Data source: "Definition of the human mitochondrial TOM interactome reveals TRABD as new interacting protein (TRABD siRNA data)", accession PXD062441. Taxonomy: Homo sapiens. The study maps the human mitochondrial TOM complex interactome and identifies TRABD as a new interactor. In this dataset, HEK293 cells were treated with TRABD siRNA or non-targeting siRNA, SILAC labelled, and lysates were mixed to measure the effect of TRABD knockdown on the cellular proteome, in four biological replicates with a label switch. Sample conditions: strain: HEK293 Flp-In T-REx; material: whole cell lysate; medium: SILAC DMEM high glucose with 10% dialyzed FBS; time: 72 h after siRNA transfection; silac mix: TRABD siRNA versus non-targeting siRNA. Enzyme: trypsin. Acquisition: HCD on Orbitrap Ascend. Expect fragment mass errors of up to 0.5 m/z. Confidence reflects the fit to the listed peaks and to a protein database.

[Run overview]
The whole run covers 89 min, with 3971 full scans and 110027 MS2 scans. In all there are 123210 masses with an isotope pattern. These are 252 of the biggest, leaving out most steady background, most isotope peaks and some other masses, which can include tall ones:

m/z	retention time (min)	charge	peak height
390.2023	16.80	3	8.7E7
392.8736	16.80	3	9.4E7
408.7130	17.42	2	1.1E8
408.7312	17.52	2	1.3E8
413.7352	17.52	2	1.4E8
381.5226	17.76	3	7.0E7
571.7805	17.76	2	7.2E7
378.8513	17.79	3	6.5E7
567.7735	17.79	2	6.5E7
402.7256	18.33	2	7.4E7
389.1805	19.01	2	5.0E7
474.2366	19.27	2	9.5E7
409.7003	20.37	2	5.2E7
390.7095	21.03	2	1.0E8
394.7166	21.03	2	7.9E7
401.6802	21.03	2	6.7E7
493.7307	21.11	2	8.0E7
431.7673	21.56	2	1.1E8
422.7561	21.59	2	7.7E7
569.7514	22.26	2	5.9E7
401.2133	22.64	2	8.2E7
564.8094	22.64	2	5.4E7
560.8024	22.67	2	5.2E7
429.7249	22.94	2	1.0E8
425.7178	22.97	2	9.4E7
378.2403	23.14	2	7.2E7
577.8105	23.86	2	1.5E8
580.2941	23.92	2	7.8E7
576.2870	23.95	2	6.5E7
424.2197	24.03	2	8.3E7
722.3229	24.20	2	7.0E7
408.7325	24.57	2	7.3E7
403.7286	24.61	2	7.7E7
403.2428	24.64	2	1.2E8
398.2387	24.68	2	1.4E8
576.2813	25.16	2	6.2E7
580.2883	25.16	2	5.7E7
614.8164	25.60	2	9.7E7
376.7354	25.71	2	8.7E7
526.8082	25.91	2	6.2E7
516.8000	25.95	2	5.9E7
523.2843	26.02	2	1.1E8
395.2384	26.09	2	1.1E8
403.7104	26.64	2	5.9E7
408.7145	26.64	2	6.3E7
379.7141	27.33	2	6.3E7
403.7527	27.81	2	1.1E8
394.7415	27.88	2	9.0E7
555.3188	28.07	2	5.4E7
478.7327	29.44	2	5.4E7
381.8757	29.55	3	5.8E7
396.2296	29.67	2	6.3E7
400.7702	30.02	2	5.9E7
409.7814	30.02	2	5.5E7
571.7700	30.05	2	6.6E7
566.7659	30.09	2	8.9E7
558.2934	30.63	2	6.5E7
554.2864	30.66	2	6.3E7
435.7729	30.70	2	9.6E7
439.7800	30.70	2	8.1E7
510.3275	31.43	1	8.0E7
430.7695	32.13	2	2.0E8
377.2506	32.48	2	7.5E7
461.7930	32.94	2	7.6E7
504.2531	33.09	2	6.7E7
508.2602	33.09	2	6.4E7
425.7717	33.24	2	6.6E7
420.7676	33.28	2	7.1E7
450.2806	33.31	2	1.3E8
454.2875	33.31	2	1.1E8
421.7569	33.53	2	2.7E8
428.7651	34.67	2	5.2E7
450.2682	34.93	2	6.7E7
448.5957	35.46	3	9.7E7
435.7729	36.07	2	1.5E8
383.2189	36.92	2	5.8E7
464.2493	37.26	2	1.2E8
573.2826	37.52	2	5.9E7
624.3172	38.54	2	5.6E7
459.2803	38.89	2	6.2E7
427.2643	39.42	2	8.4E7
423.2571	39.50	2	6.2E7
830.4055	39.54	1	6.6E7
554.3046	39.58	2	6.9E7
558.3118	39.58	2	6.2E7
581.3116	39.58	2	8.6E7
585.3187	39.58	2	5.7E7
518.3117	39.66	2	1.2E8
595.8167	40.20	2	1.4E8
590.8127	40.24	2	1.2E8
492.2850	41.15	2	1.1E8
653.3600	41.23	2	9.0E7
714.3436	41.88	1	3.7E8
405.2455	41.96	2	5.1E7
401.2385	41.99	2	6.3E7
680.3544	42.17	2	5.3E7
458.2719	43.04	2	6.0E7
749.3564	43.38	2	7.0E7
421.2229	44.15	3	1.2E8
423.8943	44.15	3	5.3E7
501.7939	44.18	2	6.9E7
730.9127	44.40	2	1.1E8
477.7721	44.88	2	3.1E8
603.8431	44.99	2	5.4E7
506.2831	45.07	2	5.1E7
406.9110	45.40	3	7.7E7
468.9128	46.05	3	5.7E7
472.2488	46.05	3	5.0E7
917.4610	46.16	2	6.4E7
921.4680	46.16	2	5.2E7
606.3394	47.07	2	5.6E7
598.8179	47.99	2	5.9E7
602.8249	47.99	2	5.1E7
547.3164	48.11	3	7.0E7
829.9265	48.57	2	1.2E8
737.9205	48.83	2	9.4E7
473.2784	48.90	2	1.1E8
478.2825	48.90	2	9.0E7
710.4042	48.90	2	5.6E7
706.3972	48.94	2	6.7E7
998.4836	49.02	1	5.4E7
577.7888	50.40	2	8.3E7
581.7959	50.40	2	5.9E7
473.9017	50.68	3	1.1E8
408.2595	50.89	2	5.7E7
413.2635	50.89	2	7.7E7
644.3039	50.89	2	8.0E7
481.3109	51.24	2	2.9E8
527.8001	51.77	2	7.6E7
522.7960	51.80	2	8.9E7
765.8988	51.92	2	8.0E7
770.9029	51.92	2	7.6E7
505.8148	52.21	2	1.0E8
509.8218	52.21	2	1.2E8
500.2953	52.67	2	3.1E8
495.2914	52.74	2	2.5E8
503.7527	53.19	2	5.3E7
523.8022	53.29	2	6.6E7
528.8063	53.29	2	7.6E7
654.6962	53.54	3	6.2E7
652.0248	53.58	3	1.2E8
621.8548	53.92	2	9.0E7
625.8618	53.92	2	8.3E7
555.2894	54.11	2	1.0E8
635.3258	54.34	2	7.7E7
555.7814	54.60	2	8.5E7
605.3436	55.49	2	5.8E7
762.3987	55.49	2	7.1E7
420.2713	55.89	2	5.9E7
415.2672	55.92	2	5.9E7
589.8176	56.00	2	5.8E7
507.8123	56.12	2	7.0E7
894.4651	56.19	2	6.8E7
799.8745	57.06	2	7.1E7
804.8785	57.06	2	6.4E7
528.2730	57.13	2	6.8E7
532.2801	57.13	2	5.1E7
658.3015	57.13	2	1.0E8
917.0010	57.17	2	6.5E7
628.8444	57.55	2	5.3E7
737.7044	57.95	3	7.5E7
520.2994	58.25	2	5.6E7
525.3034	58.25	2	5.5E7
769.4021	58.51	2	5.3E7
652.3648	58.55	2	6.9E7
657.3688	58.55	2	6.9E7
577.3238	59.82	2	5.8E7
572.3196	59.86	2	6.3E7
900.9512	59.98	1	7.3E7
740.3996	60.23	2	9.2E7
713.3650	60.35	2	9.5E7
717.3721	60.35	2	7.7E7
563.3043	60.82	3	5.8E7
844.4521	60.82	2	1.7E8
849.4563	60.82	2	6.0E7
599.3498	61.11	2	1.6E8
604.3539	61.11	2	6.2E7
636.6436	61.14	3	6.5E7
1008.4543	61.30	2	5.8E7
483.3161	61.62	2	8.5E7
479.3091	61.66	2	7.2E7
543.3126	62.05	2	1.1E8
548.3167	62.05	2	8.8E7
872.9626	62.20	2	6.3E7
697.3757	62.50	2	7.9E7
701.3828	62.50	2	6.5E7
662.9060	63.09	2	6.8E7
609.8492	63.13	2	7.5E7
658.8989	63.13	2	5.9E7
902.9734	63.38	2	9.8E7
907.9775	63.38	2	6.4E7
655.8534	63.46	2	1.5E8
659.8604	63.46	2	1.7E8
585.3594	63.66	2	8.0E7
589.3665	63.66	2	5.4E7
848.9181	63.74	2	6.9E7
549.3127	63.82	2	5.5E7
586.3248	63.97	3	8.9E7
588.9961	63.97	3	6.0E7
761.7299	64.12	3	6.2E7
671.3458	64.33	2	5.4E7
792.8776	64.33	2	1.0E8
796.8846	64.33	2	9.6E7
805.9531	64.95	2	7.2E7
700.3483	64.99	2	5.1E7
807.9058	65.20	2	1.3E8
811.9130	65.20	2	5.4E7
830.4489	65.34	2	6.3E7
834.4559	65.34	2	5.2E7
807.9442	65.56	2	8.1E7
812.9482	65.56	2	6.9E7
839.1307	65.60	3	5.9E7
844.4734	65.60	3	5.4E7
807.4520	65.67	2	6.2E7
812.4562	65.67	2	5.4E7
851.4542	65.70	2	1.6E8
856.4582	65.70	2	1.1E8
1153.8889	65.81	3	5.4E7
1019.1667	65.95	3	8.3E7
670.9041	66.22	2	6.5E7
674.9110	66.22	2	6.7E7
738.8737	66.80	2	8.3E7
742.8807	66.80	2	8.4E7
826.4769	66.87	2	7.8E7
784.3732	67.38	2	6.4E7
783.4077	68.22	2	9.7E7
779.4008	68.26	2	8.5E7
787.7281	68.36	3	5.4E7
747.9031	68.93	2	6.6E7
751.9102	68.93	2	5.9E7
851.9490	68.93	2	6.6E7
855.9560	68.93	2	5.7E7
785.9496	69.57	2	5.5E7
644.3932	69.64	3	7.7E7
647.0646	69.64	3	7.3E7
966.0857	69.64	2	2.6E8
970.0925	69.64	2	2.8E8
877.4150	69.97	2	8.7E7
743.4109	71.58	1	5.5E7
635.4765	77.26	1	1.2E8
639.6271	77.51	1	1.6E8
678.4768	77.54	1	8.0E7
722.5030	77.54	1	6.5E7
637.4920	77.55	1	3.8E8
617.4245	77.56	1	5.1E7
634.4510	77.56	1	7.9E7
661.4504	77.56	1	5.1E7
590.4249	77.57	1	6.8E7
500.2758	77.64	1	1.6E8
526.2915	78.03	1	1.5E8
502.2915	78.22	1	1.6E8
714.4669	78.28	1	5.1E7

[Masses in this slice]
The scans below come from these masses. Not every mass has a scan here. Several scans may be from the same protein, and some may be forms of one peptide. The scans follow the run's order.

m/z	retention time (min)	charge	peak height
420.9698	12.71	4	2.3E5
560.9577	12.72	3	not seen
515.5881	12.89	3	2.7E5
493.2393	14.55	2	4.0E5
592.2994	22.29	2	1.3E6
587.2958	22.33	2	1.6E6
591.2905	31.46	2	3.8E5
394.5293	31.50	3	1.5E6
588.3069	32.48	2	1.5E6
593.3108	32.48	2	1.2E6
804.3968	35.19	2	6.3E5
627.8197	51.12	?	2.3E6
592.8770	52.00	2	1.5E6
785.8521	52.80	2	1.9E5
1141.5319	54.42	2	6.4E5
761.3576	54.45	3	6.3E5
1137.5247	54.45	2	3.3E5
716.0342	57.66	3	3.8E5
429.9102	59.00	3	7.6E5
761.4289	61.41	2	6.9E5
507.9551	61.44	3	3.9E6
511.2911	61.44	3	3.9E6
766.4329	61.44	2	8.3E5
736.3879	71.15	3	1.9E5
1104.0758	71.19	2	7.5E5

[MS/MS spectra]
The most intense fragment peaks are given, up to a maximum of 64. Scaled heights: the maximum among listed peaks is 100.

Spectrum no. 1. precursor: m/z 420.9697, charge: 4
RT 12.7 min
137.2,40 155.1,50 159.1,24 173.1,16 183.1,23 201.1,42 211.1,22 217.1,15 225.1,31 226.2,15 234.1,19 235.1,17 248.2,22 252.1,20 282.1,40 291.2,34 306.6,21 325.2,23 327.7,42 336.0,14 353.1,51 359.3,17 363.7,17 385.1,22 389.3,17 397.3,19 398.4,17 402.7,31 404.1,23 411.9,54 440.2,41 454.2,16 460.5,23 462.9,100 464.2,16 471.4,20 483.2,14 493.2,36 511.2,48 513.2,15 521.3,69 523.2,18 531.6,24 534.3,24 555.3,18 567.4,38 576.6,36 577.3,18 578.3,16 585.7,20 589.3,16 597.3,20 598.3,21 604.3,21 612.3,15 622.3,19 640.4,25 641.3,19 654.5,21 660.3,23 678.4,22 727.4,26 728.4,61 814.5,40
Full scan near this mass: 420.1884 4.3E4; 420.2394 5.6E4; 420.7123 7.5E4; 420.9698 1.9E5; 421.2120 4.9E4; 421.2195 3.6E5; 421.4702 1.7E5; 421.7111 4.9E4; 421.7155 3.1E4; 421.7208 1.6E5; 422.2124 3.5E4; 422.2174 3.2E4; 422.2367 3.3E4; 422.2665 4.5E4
Peptide call: HSGASAEVQK(+8)EEEK(+8)K(+8) (high, 99%)
What each peak is:
mz,ion
521.3,y8^2
353.1,b4
155.1,y1
511.2,b6
440.2,b5
282.1,b3
814.5,y6
493.2,b6-H2O or b10-H2O^2
291.2,y2
225.1,b2
325.2,a4
660.3,y5-H2O
678.4,y5
622.3,b7-H2O or b12-H2O^2

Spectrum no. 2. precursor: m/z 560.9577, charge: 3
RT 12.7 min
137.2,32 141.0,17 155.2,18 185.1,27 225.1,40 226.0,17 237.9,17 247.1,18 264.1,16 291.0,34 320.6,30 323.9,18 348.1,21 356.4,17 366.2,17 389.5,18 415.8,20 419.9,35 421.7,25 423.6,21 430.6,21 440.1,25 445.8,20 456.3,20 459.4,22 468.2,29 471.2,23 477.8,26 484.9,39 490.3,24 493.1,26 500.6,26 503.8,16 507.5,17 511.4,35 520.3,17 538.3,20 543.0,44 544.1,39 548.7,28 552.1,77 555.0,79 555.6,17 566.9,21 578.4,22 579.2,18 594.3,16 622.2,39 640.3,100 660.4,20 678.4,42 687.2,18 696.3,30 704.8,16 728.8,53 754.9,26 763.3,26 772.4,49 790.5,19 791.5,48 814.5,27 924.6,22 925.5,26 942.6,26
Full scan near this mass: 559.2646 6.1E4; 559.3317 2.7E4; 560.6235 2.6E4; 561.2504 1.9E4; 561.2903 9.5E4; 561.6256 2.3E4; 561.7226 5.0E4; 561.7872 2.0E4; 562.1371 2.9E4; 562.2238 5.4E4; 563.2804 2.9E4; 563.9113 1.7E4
The same neutral mass as scan 1, in a different charge state and at about the same time. Shared peaks include that scan's b2, b5, b6, y1, y5 and y6.
Peptide call: HSGASAEVQK(+8)EEEK(+8)K(+8) (high, 99%)
What each peak is:
mz,ion
640.3,b7
555.0,precursor-H2O^3
728.8,y13^2
772.4,y14^2
678.4,y5
225.1,b2
622.2,b7-H2O or b12-H2O^2
511.4,b6
137.2,y1-H2O
320.6,b7^2
814.5,y6
925.5,y7-NH3
754.9,b14-H2O^2
942.6,y7
440.1,b5
566.9,b11^2
660.4,y5-H2O
155.2,y1
264.1,b3-H2O

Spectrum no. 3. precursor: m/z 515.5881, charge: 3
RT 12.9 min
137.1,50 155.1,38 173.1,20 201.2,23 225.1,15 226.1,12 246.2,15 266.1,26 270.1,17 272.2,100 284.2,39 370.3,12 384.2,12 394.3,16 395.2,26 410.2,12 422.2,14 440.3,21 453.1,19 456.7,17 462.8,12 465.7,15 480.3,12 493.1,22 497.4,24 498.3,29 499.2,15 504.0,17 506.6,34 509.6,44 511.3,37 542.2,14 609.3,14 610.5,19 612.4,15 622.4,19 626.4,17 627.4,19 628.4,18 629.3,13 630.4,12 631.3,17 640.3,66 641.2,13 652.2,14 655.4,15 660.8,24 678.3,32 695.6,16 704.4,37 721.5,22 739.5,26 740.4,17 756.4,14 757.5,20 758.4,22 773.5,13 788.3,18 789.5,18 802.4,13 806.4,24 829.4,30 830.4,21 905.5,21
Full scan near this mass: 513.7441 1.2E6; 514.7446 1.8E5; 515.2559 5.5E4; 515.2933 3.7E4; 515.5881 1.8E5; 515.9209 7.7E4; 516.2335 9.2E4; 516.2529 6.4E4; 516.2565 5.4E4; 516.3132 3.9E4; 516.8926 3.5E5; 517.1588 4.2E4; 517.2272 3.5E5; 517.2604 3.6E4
Against scan 1, the neutral mass is about 136.11 Da lighter. Recurring here: that scan's b2, b5, b6 and y1. Shifted by that mass: that scan's y5 to 542.2 (y4 here), y6 to 678.3 (y5 here).
Peptide call: HSGASAEVQK(+8)EEEK(+8) (high, 99%)
What each peak is:
mz,ion
640.3,b7
137.1,y1-H2O
509.6,precursor-H2O^3
284.2,y2
155.1,y1
511.3,b6
704.4,y13^2
678.3,y5
395.2,y3-H2O
739.5,b8
806.4,y6
440.3,b5
905.5,y7
631.3,b12^2
225.1,b2
542.2,y4
422.2,b5-H2O or y11^3
641.2,b7 isotope
370.3,b8^2

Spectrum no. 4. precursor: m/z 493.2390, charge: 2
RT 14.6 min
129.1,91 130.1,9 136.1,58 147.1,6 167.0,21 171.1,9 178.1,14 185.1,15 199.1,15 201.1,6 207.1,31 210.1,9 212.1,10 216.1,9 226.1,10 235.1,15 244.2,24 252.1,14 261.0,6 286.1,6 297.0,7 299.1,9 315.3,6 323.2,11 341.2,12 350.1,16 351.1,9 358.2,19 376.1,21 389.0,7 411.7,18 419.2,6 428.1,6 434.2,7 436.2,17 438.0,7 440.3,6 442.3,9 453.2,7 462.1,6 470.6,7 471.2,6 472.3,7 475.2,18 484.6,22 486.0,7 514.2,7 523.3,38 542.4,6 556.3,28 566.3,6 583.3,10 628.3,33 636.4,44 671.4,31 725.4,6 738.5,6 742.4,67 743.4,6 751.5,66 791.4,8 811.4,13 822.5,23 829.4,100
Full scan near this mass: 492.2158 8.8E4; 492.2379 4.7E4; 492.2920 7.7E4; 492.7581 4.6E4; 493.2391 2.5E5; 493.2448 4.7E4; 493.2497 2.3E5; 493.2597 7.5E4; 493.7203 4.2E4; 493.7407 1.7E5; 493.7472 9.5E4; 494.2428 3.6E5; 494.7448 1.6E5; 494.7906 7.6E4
Peptide call: YADLSHNR(+10) (high, 99%)
What each peak is:
mz,ion
751.5,y6
636.4,y5
523.3,y4
207.1,a2
822.5,y7
167.0,y1-H2O
411.7,y7^2
436.2,y3
350.1,b3
235.1,b2
185.1,y1
299.1,y2
419.2,y3-NH3

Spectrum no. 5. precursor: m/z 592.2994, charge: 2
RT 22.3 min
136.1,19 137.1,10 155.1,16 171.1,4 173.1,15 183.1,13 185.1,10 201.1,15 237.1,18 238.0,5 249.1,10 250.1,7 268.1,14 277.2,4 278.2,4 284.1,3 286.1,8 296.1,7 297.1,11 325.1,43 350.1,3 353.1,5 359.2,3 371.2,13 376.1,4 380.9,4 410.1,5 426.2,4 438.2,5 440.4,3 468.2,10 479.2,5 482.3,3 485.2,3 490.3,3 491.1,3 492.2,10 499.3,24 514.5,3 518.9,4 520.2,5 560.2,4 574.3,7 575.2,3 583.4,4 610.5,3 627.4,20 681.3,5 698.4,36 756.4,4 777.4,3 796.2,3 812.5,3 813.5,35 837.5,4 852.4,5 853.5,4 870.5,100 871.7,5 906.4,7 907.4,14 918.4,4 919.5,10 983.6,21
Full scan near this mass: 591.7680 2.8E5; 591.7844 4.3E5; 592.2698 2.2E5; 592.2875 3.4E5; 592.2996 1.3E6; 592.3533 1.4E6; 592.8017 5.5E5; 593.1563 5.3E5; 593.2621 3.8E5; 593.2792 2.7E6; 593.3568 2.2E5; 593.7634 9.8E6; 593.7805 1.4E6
Peptide call: EALGDAQQSVR(+10) (high, 99%)
What each peak is:
mz,ion
870.5,y8
698.4,y6
813.5,y7
499.3,y4
983.6,y9
627.4,y5
201.1,b2
173.1,a2
371.2,b4 or y3
183.1,b2-H2O
492.2,y9^2
185.1,y1
468.2,b5-H2O
286.1,a3
852.4,y8-H2O
681.3,y6-NH3
871.7,y8 isotope
583.4,precursor-H2O^2
284.1,y2
610.5,y5-NH3
482.3,y4-NH3

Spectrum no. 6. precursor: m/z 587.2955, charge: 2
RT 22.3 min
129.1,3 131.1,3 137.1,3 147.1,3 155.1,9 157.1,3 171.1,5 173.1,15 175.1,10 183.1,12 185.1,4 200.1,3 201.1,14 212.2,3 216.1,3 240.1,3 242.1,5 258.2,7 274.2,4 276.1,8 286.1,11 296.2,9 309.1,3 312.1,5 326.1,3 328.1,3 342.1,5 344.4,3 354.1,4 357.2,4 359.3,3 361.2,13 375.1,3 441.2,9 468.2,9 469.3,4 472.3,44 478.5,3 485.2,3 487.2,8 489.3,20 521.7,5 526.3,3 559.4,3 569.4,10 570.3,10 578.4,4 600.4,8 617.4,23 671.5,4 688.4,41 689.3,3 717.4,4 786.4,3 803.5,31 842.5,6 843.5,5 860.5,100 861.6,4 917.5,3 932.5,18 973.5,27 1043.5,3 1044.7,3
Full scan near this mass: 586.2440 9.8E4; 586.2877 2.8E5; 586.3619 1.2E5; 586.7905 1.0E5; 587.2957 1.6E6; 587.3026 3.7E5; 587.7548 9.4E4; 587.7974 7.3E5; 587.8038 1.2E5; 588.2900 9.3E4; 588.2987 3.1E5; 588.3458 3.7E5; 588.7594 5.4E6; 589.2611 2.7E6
Compared with scan 5, this peptide measures about 10.01 Da lighter. The peaks in common include scan 5's b2. Moved by the same mass: scan 5's y1 to 175.1, y2 to 274.2, y4 to 489.3, y5 to 617.4, y6 to 688.4.
Peptide call: EALGDAQQSVR (high, 99%)
What each peak is:
mz,ion
860.5,y8
472.3,y4-NH3
688.4,y6
803.5,y7
973.5,y9
617.4,y5
489.3,y4
173.1,a2
201.1,b2
361.2,y3
183.1,b2-H2O
286.1,a3
175.1,y1
296.2,b3-H2O
468.2,b5-H2O
600.4,y5-NH3
487.2,y9^2
842.5,y8-H2O
861.6,y8 isotope
274.2,y2
671.5,y6-NH3
469.3,b5-H2O isotope
578.4,precursor-H2O^2
786.4,y7-NH3
157.1,y1-H2O
689.3,y6 isotope
1044.7,y10

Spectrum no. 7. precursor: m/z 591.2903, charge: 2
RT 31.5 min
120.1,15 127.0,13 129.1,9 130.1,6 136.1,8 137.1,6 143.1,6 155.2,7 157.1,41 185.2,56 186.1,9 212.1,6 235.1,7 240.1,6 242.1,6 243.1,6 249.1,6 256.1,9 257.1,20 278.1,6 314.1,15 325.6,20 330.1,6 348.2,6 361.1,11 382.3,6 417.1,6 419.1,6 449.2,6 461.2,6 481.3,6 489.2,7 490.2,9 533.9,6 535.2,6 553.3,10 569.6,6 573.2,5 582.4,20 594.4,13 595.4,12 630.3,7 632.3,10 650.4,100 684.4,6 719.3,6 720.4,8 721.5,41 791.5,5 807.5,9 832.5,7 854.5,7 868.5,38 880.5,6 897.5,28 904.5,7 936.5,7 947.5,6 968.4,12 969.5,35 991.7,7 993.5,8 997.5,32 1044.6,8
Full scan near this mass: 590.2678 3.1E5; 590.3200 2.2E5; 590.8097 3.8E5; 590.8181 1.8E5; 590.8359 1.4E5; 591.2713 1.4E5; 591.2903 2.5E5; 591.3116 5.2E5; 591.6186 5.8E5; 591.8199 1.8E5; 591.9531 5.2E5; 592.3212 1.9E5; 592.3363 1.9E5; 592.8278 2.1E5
Peptide call: ALEFAPAC(cam)HR(+10) (high, 99%)
What each peak is:
mz,ion
650.4,y5
185.2,y1 or b2
157.1,a2
721.5,y6
868.5,y7
969.5,a9
997.5,y8
325.6,y5^2
582.4,precursor-H2O^2
314.1,b3
120.1,imm. F
361.1,y6^2
553.3,y4
632.3,y5-H2O
490.2,y8-H2O^2 or b9-H2O^2
832.5,a8
535.2,y4-H2O
461.2,b4

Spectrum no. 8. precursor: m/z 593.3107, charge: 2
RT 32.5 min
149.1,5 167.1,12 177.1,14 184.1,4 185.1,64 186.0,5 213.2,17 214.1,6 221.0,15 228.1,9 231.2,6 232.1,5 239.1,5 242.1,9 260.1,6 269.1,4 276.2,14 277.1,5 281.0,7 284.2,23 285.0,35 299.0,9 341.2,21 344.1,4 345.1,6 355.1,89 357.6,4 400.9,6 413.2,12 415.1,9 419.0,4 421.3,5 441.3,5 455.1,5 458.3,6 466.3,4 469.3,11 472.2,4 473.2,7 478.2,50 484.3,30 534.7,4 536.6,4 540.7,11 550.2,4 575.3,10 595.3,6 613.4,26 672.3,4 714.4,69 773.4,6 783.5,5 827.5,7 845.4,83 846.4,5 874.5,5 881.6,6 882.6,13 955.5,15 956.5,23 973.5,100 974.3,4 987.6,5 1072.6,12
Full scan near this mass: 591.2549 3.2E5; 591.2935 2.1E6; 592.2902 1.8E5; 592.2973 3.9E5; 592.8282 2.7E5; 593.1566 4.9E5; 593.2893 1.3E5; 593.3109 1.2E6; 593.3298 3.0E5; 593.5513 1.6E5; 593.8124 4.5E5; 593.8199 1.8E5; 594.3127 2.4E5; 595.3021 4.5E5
Peptide call: IVQMTEAEVR(+10) (high, 99%)
What each peak is:
mz,ion
973.5,y8
845.4,y7
714.4,y6
185.1,y1
484.3,y4
613.4,y5
284.2,y2
956.5,y8-NH3
341.2,b3
213.2,b2
955.5,y8-H2O
1072.6,y9
413.2,y3
167.1,y1-H2O
827.5,y7-H2O
595.3,y5-H2O
773.4,b7
874.5,a8
846.4,y7 isotope
466.3,y4-H2O
472.2,b4

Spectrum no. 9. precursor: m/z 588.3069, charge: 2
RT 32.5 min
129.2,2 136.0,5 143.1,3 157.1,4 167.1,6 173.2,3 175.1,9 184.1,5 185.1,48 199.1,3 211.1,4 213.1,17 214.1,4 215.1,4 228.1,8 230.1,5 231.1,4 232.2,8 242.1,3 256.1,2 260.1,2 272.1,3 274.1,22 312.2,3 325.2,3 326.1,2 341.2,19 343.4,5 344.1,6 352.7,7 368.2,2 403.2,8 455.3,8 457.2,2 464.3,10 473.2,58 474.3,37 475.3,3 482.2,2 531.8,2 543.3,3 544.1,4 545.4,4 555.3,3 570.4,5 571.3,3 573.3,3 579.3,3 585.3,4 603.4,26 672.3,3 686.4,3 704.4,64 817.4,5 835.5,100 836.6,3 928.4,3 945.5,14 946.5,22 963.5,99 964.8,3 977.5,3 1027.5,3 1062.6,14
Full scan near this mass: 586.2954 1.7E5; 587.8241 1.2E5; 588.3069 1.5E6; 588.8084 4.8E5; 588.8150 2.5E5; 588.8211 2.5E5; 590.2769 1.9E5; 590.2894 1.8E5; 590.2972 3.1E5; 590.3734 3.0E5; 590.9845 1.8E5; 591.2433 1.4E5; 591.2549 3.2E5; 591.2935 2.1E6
Relative to scan 8, this peptide measures about 10.01 Da lighter. Shared peaks include that scan's b2 and b3. Shifted by that mass: that scan's y1 to 175.1, y2 to 274.1, y3 to 403.2, y5 to 603.4, y6 to 704.4.
Peptide call: IVQMTEAEVR (high, 99%)
What each peak is:
mz,ion
835.5,y7
963.5,y8
704.4,y6
473.2,y8-H2O^2
185.1,a2
603.4,y5
274.1,y2
946.5,y8-NH3
341.2,b3
213.1,b2
1062.6,y9
945.5,y8-H2O
175.1,y1
403.2,y3
455.3,b4-NH3
352.7,y6^2
817.4,y7-H2O
157.1,y1-H2O
585.3,y5-H2O
579.3,precursor-H2O^2
573.3,b5
686.4,y6-H2O
836.6,y7 isotope
555.3,b5-H2O
482.2,y8^2
531.8,y9^2
457.2,y4-NH3

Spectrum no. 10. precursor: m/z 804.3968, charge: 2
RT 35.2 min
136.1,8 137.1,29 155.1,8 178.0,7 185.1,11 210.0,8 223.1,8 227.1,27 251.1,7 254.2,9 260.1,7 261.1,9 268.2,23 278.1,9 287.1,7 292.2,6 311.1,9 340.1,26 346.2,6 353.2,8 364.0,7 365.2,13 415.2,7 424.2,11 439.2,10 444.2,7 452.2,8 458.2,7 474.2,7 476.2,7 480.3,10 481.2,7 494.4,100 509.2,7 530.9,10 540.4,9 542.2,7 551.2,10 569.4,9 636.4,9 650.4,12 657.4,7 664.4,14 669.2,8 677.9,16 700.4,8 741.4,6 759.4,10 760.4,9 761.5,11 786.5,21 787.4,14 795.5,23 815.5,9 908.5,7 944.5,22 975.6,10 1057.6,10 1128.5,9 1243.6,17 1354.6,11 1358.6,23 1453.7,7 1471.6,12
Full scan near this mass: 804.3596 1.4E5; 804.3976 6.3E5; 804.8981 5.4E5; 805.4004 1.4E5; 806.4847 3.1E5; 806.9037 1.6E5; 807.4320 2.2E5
Peptide call: K(+8)LDDAIEDC(cam)TNAVK(+8) (high, 99%)
What each peak is:
mz,ion
137.1,y1-H2O
795.5,precursor-H2O^2
1358.6,y12
944.5,y8
1243.6,y11
677.9,b12^2
664.4,b6
365.2,b3
1471.6,y13
1354.6,b12
1057.6,y9
551.2,b5
439.2,y4
480.3,b4
815.5,y7
540.4,y5
1128.5,y10
254.2,y2
636.4,a6
155.1,y1
700.4,y6
452.2,a4
908.5,b8

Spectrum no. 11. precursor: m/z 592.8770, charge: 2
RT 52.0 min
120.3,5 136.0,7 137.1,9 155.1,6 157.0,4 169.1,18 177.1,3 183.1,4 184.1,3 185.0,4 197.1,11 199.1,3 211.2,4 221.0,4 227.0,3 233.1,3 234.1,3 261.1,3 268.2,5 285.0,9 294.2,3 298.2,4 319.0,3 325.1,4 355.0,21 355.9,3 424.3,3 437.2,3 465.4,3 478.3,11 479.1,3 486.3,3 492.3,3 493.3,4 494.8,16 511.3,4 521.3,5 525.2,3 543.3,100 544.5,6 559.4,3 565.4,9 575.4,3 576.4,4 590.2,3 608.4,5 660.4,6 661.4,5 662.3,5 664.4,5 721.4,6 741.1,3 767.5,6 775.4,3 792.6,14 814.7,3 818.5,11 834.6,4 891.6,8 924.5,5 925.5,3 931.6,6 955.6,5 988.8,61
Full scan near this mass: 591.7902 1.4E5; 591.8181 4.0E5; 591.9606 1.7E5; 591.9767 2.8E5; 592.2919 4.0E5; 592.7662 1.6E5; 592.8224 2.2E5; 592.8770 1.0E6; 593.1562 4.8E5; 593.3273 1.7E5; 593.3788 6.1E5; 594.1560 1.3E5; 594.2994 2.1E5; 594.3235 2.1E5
Peptide call: VPPVQVSPLIK(+8) (high, 99%)
What each peak is:
mz,ion
543.3,y10^2
988.8,y9
169.1,a2
494.8,y9^2
792.6,y7
478.3,y4
197.1,b2
137.1,y1-H2O
565.4,y5
891.6,y8
155.1,y1
521.3,b5
268.2,y2
664.4,y6
294.2,b3

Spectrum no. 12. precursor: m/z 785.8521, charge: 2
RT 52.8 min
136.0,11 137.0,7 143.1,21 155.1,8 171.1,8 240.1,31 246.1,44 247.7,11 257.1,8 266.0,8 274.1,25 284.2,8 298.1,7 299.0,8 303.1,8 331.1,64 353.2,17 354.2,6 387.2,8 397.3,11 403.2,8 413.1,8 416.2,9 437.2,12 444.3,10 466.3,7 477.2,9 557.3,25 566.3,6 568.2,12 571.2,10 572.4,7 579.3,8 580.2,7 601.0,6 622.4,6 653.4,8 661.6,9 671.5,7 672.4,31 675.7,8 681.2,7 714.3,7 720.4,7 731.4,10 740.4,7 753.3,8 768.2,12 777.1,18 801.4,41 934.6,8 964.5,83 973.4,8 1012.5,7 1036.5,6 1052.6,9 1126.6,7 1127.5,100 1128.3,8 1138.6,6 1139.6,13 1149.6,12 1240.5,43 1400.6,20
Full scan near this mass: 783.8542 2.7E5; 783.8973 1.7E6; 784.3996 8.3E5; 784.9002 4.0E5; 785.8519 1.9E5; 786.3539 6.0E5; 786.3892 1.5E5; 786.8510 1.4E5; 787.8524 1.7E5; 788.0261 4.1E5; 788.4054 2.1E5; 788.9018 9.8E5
Peptide call: GLC(cam)LYYEDC(cam)IEK(+8) (high, 99%)
What each peak is:
mz,ion
1127.5,y8
964.5,y7
331.1,b3
1240.5,y9
801.4,y6
672.4,y5
557.3,y4
143.1,a2
1400.6,y10
777.1,precursor-H2O^2
136.0,imm. Y
397.3,y3
444.3,b4
416.2,a4
303.1,a3
284.2,y2
171.1,b2
155.1,y1
579.3,a5

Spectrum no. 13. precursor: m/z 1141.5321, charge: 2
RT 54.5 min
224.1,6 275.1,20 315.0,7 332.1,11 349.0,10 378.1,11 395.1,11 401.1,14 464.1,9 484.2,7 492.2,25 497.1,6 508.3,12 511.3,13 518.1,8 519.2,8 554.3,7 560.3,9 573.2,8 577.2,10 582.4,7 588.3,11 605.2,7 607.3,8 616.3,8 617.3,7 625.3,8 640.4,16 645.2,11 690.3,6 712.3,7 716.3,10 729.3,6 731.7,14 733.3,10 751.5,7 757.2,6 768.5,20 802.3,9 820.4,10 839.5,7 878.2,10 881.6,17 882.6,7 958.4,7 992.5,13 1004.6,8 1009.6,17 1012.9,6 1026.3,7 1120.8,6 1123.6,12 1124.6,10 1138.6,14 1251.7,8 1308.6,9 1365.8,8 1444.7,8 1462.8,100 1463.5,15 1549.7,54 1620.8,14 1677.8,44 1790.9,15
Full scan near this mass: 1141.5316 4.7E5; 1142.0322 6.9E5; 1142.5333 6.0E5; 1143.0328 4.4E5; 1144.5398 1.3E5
Peptide call: NC(cam)GC(cam)LGASPNLEQLQEENLK(+8) (high, 99%)
What each peak is:
mz,ion
1462.8,y12
1549.7,y13
1677.8,y15
492.2,b4
275.1,b2
768.5,y6
1009.6,y8
881.6,y7
640.4,y5
1790.9,y16
1138.6,y9
1620.8,y14
511.3,y4
992.5,y8-NH3
588.3,b5-NH3
645.2,b6-NH3
332.1,b3
716.3,b7-NH3
577.2,a5
733.3,b7
820.4,b8
802.3,b8-H2O
464.1,a4
1251.7,y10
1444.7,y12-H2O
1004.6,y18^2
1365.8,y11
882.6,y7 isotope
751.5,y6-NH3
605.2,b5
839.5,y15^2
315.0,b3-NH3

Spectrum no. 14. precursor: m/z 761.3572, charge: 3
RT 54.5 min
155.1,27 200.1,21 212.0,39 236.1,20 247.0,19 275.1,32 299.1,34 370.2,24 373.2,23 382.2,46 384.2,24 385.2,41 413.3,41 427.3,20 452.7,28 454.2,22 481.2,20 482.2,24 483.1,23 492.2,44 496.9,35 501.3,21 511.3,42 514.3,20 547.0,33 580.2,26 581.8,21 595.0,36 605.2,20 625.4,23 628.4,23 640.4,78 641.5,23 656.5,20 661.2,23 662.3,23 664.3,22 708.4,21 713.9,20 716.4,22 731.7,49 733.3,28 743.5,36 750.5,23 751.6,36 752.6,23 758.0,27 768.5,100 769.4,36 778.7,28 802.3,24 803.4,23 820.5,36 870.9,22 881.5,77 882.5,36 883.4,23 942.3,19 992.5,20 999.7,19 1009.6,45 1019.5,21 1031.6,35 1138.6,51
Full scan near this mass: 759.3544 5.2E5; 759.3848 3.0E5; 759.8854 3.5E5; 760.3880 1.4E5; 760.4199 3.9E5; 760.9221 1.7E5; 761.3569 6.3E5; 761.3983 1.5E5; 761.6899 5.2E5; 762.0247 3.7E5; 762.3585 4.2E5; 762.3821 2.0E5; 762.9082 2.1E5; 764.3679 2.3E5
Same neutral mass as scan 13, in a different charge state and at about the same time. Recurring here: scan 13's b7, b8, y4, y5, y6, y7, y8 and y9.
Peptide call: NC(cam)GC(cam)LGASPNLEQLQEENLK(+8) (high, 99%)
What each peak is:
mz,ion
768.5,y6
640.4,y5
881.5,y7
1138.6,y9
731.7,y12^2
382.2,y3
1009.6,y8
492.2,b4
511.3,y4
882.5,y7 isotope
820.5,b8
769.4,y6 isotope
1031.6,b10
275.1,b2
733.3,b7
758.0,b14^2
155.1,y1
802.3,b8-H2O
628.4,b12-H2O^2
750.5,y6-H2O
662.3,b6
641.5,y5 isotope
716.4,b7-NH3
605.2,b5

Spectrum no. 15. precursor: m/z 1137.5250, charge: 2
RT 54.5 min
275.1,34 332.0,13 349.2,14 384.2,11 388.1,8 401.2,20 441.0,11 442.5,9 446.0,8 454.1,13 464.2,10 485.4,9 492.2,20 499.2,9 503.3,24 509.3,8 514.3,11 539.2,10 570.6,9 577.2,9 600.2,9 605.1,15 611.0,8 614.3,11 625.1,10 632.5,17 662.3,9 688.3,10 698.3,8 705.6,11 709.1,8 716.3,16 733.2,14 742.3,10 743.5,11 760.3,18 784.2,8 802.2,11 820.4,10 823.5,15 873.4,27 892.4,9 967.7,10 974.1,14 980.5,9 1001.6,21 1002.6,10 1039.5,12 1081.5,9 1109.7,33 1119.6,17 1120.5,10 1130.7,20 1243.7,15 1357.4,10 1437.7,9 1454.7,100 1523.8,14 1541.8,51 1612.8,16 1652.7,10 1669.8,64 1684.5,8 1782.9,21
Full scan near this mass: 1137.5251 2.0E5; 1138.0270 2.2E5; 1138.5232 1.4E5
Compared with scan 13, the neutral mass is about 8.01 Da lighter. Recurring here: scan 13's b2, b3, b4, b5, b7 and b8. Moved by the same mass: scan 13's y4 to 503.3, y6 to 760.3, y7 to 873.4, y8 to 1001.6, y9 to 1130.7.
Peptide call: NC(cam)GC(cam)LGASPNLEQLQEENLK (high, 99%)
What each peak is:
mz,ion
1454.7,y12
1669.8,y15
1541.8,y13
275.1,b2
873.4,y7
503.3,y4
1782.9,y16
1001.6,y8
1130.7,y9
492.2,b4
760.3,y6
716.3,b7-NH3
1612.8,y14
1243.7,y10
605.1,b5
1523.8,y13-H2O
733.2,b7
332.0,b3
614.3,y5-H2O
802.2,b8-H2O
820.4,b8
742.3,y6-H2O
1002.6,y8 isotope
1437.7,y12-NH3
577.2,a5
662.3,b6

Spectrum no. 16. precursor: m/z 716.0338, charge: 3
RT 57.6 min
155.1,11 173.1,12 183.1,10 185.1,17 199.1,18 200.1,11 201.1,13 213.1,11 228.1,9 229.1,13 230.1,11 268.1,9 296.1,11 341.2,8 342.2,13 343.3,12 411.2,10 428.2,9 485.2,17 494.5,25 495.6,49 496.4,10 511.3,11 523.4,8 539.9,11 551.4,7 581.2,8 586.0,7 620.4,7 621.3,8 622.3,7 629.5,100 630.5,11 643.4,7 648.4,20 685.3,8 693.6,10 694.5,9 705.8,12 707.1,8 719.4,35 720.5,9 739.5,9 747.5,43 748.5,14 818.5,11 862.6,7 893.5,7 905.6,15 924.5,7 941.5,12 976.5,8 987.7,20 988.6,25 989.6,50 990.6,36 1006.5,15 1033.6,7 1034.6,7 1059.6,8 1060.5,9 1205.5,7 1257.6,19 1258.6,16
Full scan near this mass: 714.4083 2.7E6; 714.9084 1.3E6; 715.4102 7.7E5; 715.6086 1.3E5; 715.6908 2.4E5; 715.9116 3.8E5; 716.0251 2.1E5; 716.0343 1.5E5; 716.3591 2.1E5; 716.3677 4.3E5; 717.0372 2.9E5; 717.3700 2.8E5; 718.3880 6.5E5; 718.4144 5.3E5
Peptide call: VLTAEELNAAQTSVAYGC(cam)IK(+8) (high, 99%)
What each peak is:
mz,ion
989.6,y9-NH3
990.6,y9-NH3 isotope
719.4,y6
988.6,y9-H2O
648.4,y5
987.7,b19-H2O^2
185.1,a2
485.2,y4
905.6,y8
1006.5,y9
941.5,b9
155.1,y1
818.5,y7
213.1,b2
411.2,y3-NH3
268.1,y2
720.5,y6 isotope
428.2,y3
621.3,b12^2
1205.5,y11
643.4,b6
924.5,b9-NH3

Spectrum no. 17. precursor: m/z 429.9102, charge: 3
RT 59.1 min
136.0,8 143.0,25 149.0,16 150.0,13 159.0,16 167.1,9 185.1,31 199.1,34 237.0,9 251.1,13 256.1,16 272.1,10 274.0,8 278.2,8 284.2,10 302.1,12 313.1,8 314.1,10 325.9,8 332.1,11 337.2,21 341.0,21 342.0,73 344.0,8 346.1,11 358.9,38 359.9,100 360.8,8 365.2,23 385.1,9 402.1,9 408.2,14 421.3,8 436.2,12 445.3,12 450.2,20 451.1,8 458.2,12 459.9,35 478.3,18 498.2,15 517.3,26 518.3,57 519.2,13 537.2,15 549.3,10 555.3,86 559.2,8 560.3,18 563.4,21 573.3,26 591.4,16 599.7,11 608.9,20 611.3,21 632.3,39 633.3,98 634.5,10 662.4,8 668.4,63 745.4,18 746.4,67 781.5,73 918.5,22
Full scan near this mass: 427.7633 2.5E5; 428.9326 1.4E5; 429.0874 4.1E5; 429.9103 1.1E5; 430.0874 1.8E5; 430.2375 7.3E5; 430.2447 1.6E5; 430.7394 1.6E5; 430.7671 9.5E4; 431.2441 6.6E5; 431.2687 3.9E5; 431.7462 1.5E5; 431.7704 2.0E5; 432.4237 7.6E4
Peptide call: AAGGLHLLPWSR(+10) (high, 99%)
What each peak is:
mz,ion
555.3,y4
781.5,y6
668.4,y5
459.9,y7^2
185.1,y1
573.3,y10^2
143.0,b2
918.5,y7
608.9,y11^2
159.0,imm. W
458.2,y3
272.1,y2
167.1,y1-H2O
278.2,y4^2

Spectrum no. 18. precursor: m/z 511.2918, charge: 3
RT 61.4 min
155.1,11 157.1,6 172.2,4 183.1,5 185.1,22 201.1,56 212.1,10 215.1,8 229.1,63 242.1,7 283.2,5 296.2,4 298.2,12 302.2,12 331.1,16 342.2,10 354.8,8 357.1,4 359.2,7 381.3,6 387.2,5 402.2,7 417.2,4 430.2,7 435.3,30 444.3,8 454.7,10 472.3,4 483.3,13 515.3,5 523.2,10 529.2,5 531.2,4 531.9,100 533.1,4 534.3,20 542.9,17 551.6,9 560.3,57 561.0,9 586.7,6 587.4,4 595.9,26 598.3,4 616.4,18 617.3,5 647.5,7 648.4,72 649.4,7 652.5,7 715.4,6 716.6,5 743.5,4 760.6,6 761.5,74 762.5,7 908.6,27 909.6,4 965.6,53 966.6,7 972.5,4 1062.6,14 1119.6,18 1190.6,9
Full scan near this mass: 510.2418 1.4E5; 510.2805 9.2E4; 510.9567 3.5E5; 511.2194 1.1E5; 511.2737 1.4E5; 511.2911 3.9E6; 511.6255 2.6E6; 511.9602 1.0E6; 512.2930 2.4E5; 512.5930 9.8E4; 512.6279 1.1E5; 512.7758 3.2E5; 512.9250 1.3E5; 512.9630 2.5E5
Peptide call: VEIAGPGFINVHLR(+10) (high, 99%)
What each peak is:
mz,ion
531.9,y9^2
761.5,y6
648.4,y5
229.1,b2
560.3,y10^2
201.1,a2
965.6,y8
435.3,y3
908.6,y7
595.9,y11^2
185.1,y1
534.3,y4
1119.6,y10
1062.6,y9
483.3,y8^2
298.2,y2
454.7,y7^2
342.2,b3
212.1,b2-NH3
1190.6,y11
649.4,y5 isotope
966.6,y8 isotope
652.5,y12^2
762.5,y6 isotope
381.3,y6^2
743.5,y6-H2O
909.6,y7 isotope
417.2,y3-H2O

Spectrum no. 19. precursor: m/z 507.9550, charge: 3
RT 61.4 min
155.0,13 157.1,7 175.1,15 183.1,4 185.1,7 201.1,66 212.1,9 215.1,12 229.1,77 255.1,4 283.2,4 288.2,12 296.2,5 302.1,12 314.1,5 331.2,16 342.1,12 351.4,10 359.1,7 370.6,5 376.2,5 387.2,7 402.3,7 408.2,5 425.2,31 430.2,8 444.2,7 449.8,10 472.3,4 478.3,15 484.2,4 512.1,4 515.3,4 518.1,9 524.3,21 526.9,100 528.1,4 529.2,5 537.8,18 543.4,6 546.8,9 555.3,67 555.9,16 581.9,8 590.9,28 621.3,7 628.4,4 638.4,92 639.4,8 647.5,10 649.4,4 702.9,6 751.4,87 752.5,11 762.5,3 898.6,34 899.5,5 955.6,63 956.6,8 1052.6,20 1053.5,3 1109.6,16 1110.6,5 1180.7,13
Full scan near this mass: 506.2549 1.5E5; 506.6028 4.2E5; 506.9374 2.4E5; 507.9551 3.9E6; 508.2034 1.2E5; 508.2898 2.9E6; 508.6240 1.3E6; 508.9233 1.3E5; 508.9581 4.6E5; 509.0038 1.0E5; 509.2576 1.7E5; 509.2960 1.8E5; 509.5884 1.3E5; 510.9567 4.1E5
Compared with scan 18, this peptide measures about 10.01 Da lighter. The peaks in common include scan 18's b2 and b3. Shifted by that mass: scan 18's y1 to 175.1, y2 to 288.2, y3 to 425.2, y4 to 524.3, y5 to 638.4.
Peptide call: VEIAGPGFINVHLR (high, 99%)
What each peak is:
mz,ion
526.9,y9^2
638.4,y5
751.4,y6
229.1,b2
555.3,y10^2
201.1,a2
955.6,y8
898.6,y7
425.2,y3
590.9,y11^2
524.3,y4
1052.6,y9
1109.6,y10
175.1,y1
478.3,y8^2
1180.7,y11
342.1,b3
288.2,y2
752.5,y6 isotope
449.8,y7^2
647.5,y12^2
212.1,b2-NH3
956.6,y8 isotope
639.4,y5 isotope
621.3,y5-NH3
157.1,y1-H2O
702.9,y13-H2O^2
899.5,y7 isotope
376.2,y6^2
314.1,a3
1110.6,y10 isotope
408.2,y3-NH3
1053.5,y9 isotope

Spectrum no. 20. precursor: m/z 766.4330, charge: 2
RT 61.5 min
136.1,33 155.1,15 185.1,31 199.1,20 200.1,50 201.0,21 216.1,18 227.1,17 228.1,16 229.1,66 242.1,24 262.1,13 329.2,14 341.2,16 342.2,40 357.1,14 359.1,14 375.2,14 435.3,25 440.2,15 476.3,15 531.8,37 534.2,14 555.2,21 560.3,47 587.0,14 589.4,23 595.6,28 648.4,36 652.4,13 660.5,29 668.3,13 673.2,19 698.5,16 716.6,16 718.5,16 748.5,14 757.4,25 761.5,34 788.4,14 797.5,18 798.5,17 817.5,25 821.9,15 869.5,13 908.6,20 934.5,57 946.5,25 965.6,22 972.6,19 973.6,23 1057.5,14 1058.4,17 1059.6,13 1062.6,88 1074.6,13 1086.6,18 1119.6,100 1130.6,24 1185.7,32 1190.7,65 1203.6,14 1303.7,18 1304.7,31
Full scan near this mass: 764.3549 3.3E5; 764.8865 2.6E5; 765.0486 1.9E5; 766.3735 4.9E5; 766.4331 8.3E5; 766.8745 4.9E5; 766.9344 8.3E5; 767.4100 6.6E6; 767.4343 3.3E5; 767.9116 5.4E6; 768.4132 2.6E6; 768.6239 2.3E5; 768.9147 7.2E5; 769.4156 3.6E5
The same neutral mass as scan 18, at another charge and at about the same time. Shared peaks include scan 18's y7, y8, y9, y9^2, y10, y10^2, y11 and y12^2.
Peptide call: VEIAGPGFINVHLR(+10) (high, 99%)
What each peak is:
mz,ion
1119.6,y10
1062.6,y9
229.1,b2
1190.7,y11
560.3,y10^2
342.2,b3
531.8,y9^2
648.4,y5
761.5,y6
185.1,y1
435.3,y3
757.4,precursor-H2O^2
965.6,y8
908.6,y7
1303.7,y12
652.4,y12^2

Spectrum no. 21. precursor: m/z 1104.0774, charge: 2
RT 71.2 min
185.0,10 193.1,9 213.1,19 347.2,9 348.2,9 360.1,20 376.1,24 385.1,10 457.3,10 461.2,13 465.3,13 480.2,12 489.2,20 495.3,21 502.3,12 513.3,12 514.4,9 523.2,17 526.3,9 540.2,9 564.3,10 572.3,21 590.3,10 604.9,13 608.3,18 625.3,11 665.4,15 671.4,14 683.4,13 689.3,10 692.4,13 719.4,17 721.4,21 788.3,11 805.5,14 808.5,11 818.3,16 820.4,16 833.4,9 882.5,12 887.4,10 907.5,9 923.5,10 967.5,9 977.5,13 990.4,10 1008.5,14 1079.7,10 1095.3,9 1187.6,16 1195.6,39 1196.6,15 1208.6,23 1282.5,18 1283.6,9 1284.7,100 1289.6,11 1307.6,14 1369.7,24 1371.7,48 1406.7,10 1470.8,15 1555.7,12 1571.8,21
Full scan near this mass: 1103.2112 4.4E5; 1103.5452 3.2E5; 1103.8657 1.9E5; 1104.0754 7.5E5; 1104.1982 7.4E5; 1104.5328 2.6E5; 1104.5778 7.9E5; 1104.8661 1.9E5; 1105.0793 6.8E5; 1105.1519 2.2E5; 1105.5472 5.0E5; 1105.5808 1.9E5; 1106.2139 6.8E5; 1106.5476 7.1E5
Peptide call: FPDYLTVSPPIGDLQVFYK(+8) (high, 99%)
What each peak is:
mz,ion
1284.7,y11
1371.7,y12
495.3,a4
1571.8,y14
360.1,b3
608.3,a5
719.4,b6-H2O
523.2,b4
818.3,b7-H2O
1187.6,y10
1470.8,y13
805.5,y6
692.4,y5
977.5,y8
465.3,y3
923.5,b8
564.3,y4
1095.3,precursor-H2O^2

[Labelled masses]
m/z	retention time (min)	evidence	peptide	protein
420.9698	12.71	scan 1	HSGASAEVQK(+8)EEEK(+8)K(+8)	DNAJC7
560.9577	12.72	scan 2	HSGASAEVQK(+8)EEEK(+8)K(+8)	DNAJC7
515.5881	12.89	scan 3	HSGASAEVQK(+8)EEEK(+8)	DNAJC7
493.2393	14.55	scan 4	YADLSHNR(+10)	RARS1
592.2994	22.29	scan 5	EALGDAQQSVR(+10)	DNAJC7
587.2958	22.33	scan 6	EALGDAQQSVR	DNAJC7
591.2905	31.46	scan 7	ALEFAPAC(cam)HR(+10)	DNAJC7
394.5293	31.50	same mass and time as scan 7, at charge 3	ALEFAPAC(cam)HR(+10)	DNAJC7
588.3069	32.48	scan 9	IVQMTEAEVR	PPP1CB
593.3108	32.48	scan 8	IVQMTEAEVR(+10)	PPP1CB
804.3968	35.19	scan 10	K(+8)LDDAIEDC(cam)TNAVK(+8)	DNAJC7
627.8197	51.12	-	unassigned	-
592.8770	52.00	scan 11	VPPVQVSPLIK(+8)	ATP5ME
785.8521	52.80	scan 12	GLC(cam)LYYEDC(cam)IEK(+8)	DNAJC7
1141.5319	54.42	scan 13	NC(cam)GC(cam)LGASPNLEQLQEENLK(+8)	RARS1
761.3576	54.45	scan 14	NC(cam)GC(cam)LGASPNLEQLQEENLK(+8)	RARS1
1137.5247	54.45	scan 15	NC(cam)GC(cam)LGASPNLEQLQEENLK	RARS1
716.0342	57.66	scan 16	VLTAEELNAAQTSVAYGC(cam)IK(+8)	RARS1
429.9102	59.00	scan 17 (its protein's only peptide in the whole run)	AAGGLHLLPWSR(+10)	KIAA2013 (rests on one peptide)
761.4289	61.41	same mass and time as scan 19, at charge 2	VEIAGPGFINVHLR	RARS1
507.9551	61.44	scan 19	VEIAGPGFINVHLR	RARS1
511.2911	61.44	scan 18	VEIAGPGFINVHLR(+10)	RARS1
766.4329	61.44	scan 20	VEIAGPGFINVHLR(+10)	RARS1
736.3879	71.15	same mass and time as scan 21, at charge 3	FPDYLTVSPPIGDLQVFYK(+8)	RARS1
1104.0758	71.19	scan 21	FPDYLTVSPPIGDLQVFYK(+8)	RARS1

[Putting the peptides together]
- Scans 1, 2, 3, 5, 6, 7, 10 and 12: 6 peptides of DnaJ homolog subfamily C member 7 (DNAJC7, Q99615). These scans cover residues 80-90, 168-177, 217-228, 309-322 and 413-427 of its 494 residues.
- Scans 4, 13, 14, 15, 16, 18, 19, 20 and 21: 5 peptides of Arginine--tRNA ligase, cytoplasmic (RARS1, P54136). These scans cover residues 31-50, 154-167, 256-274 and 485-512 of its 660 residues.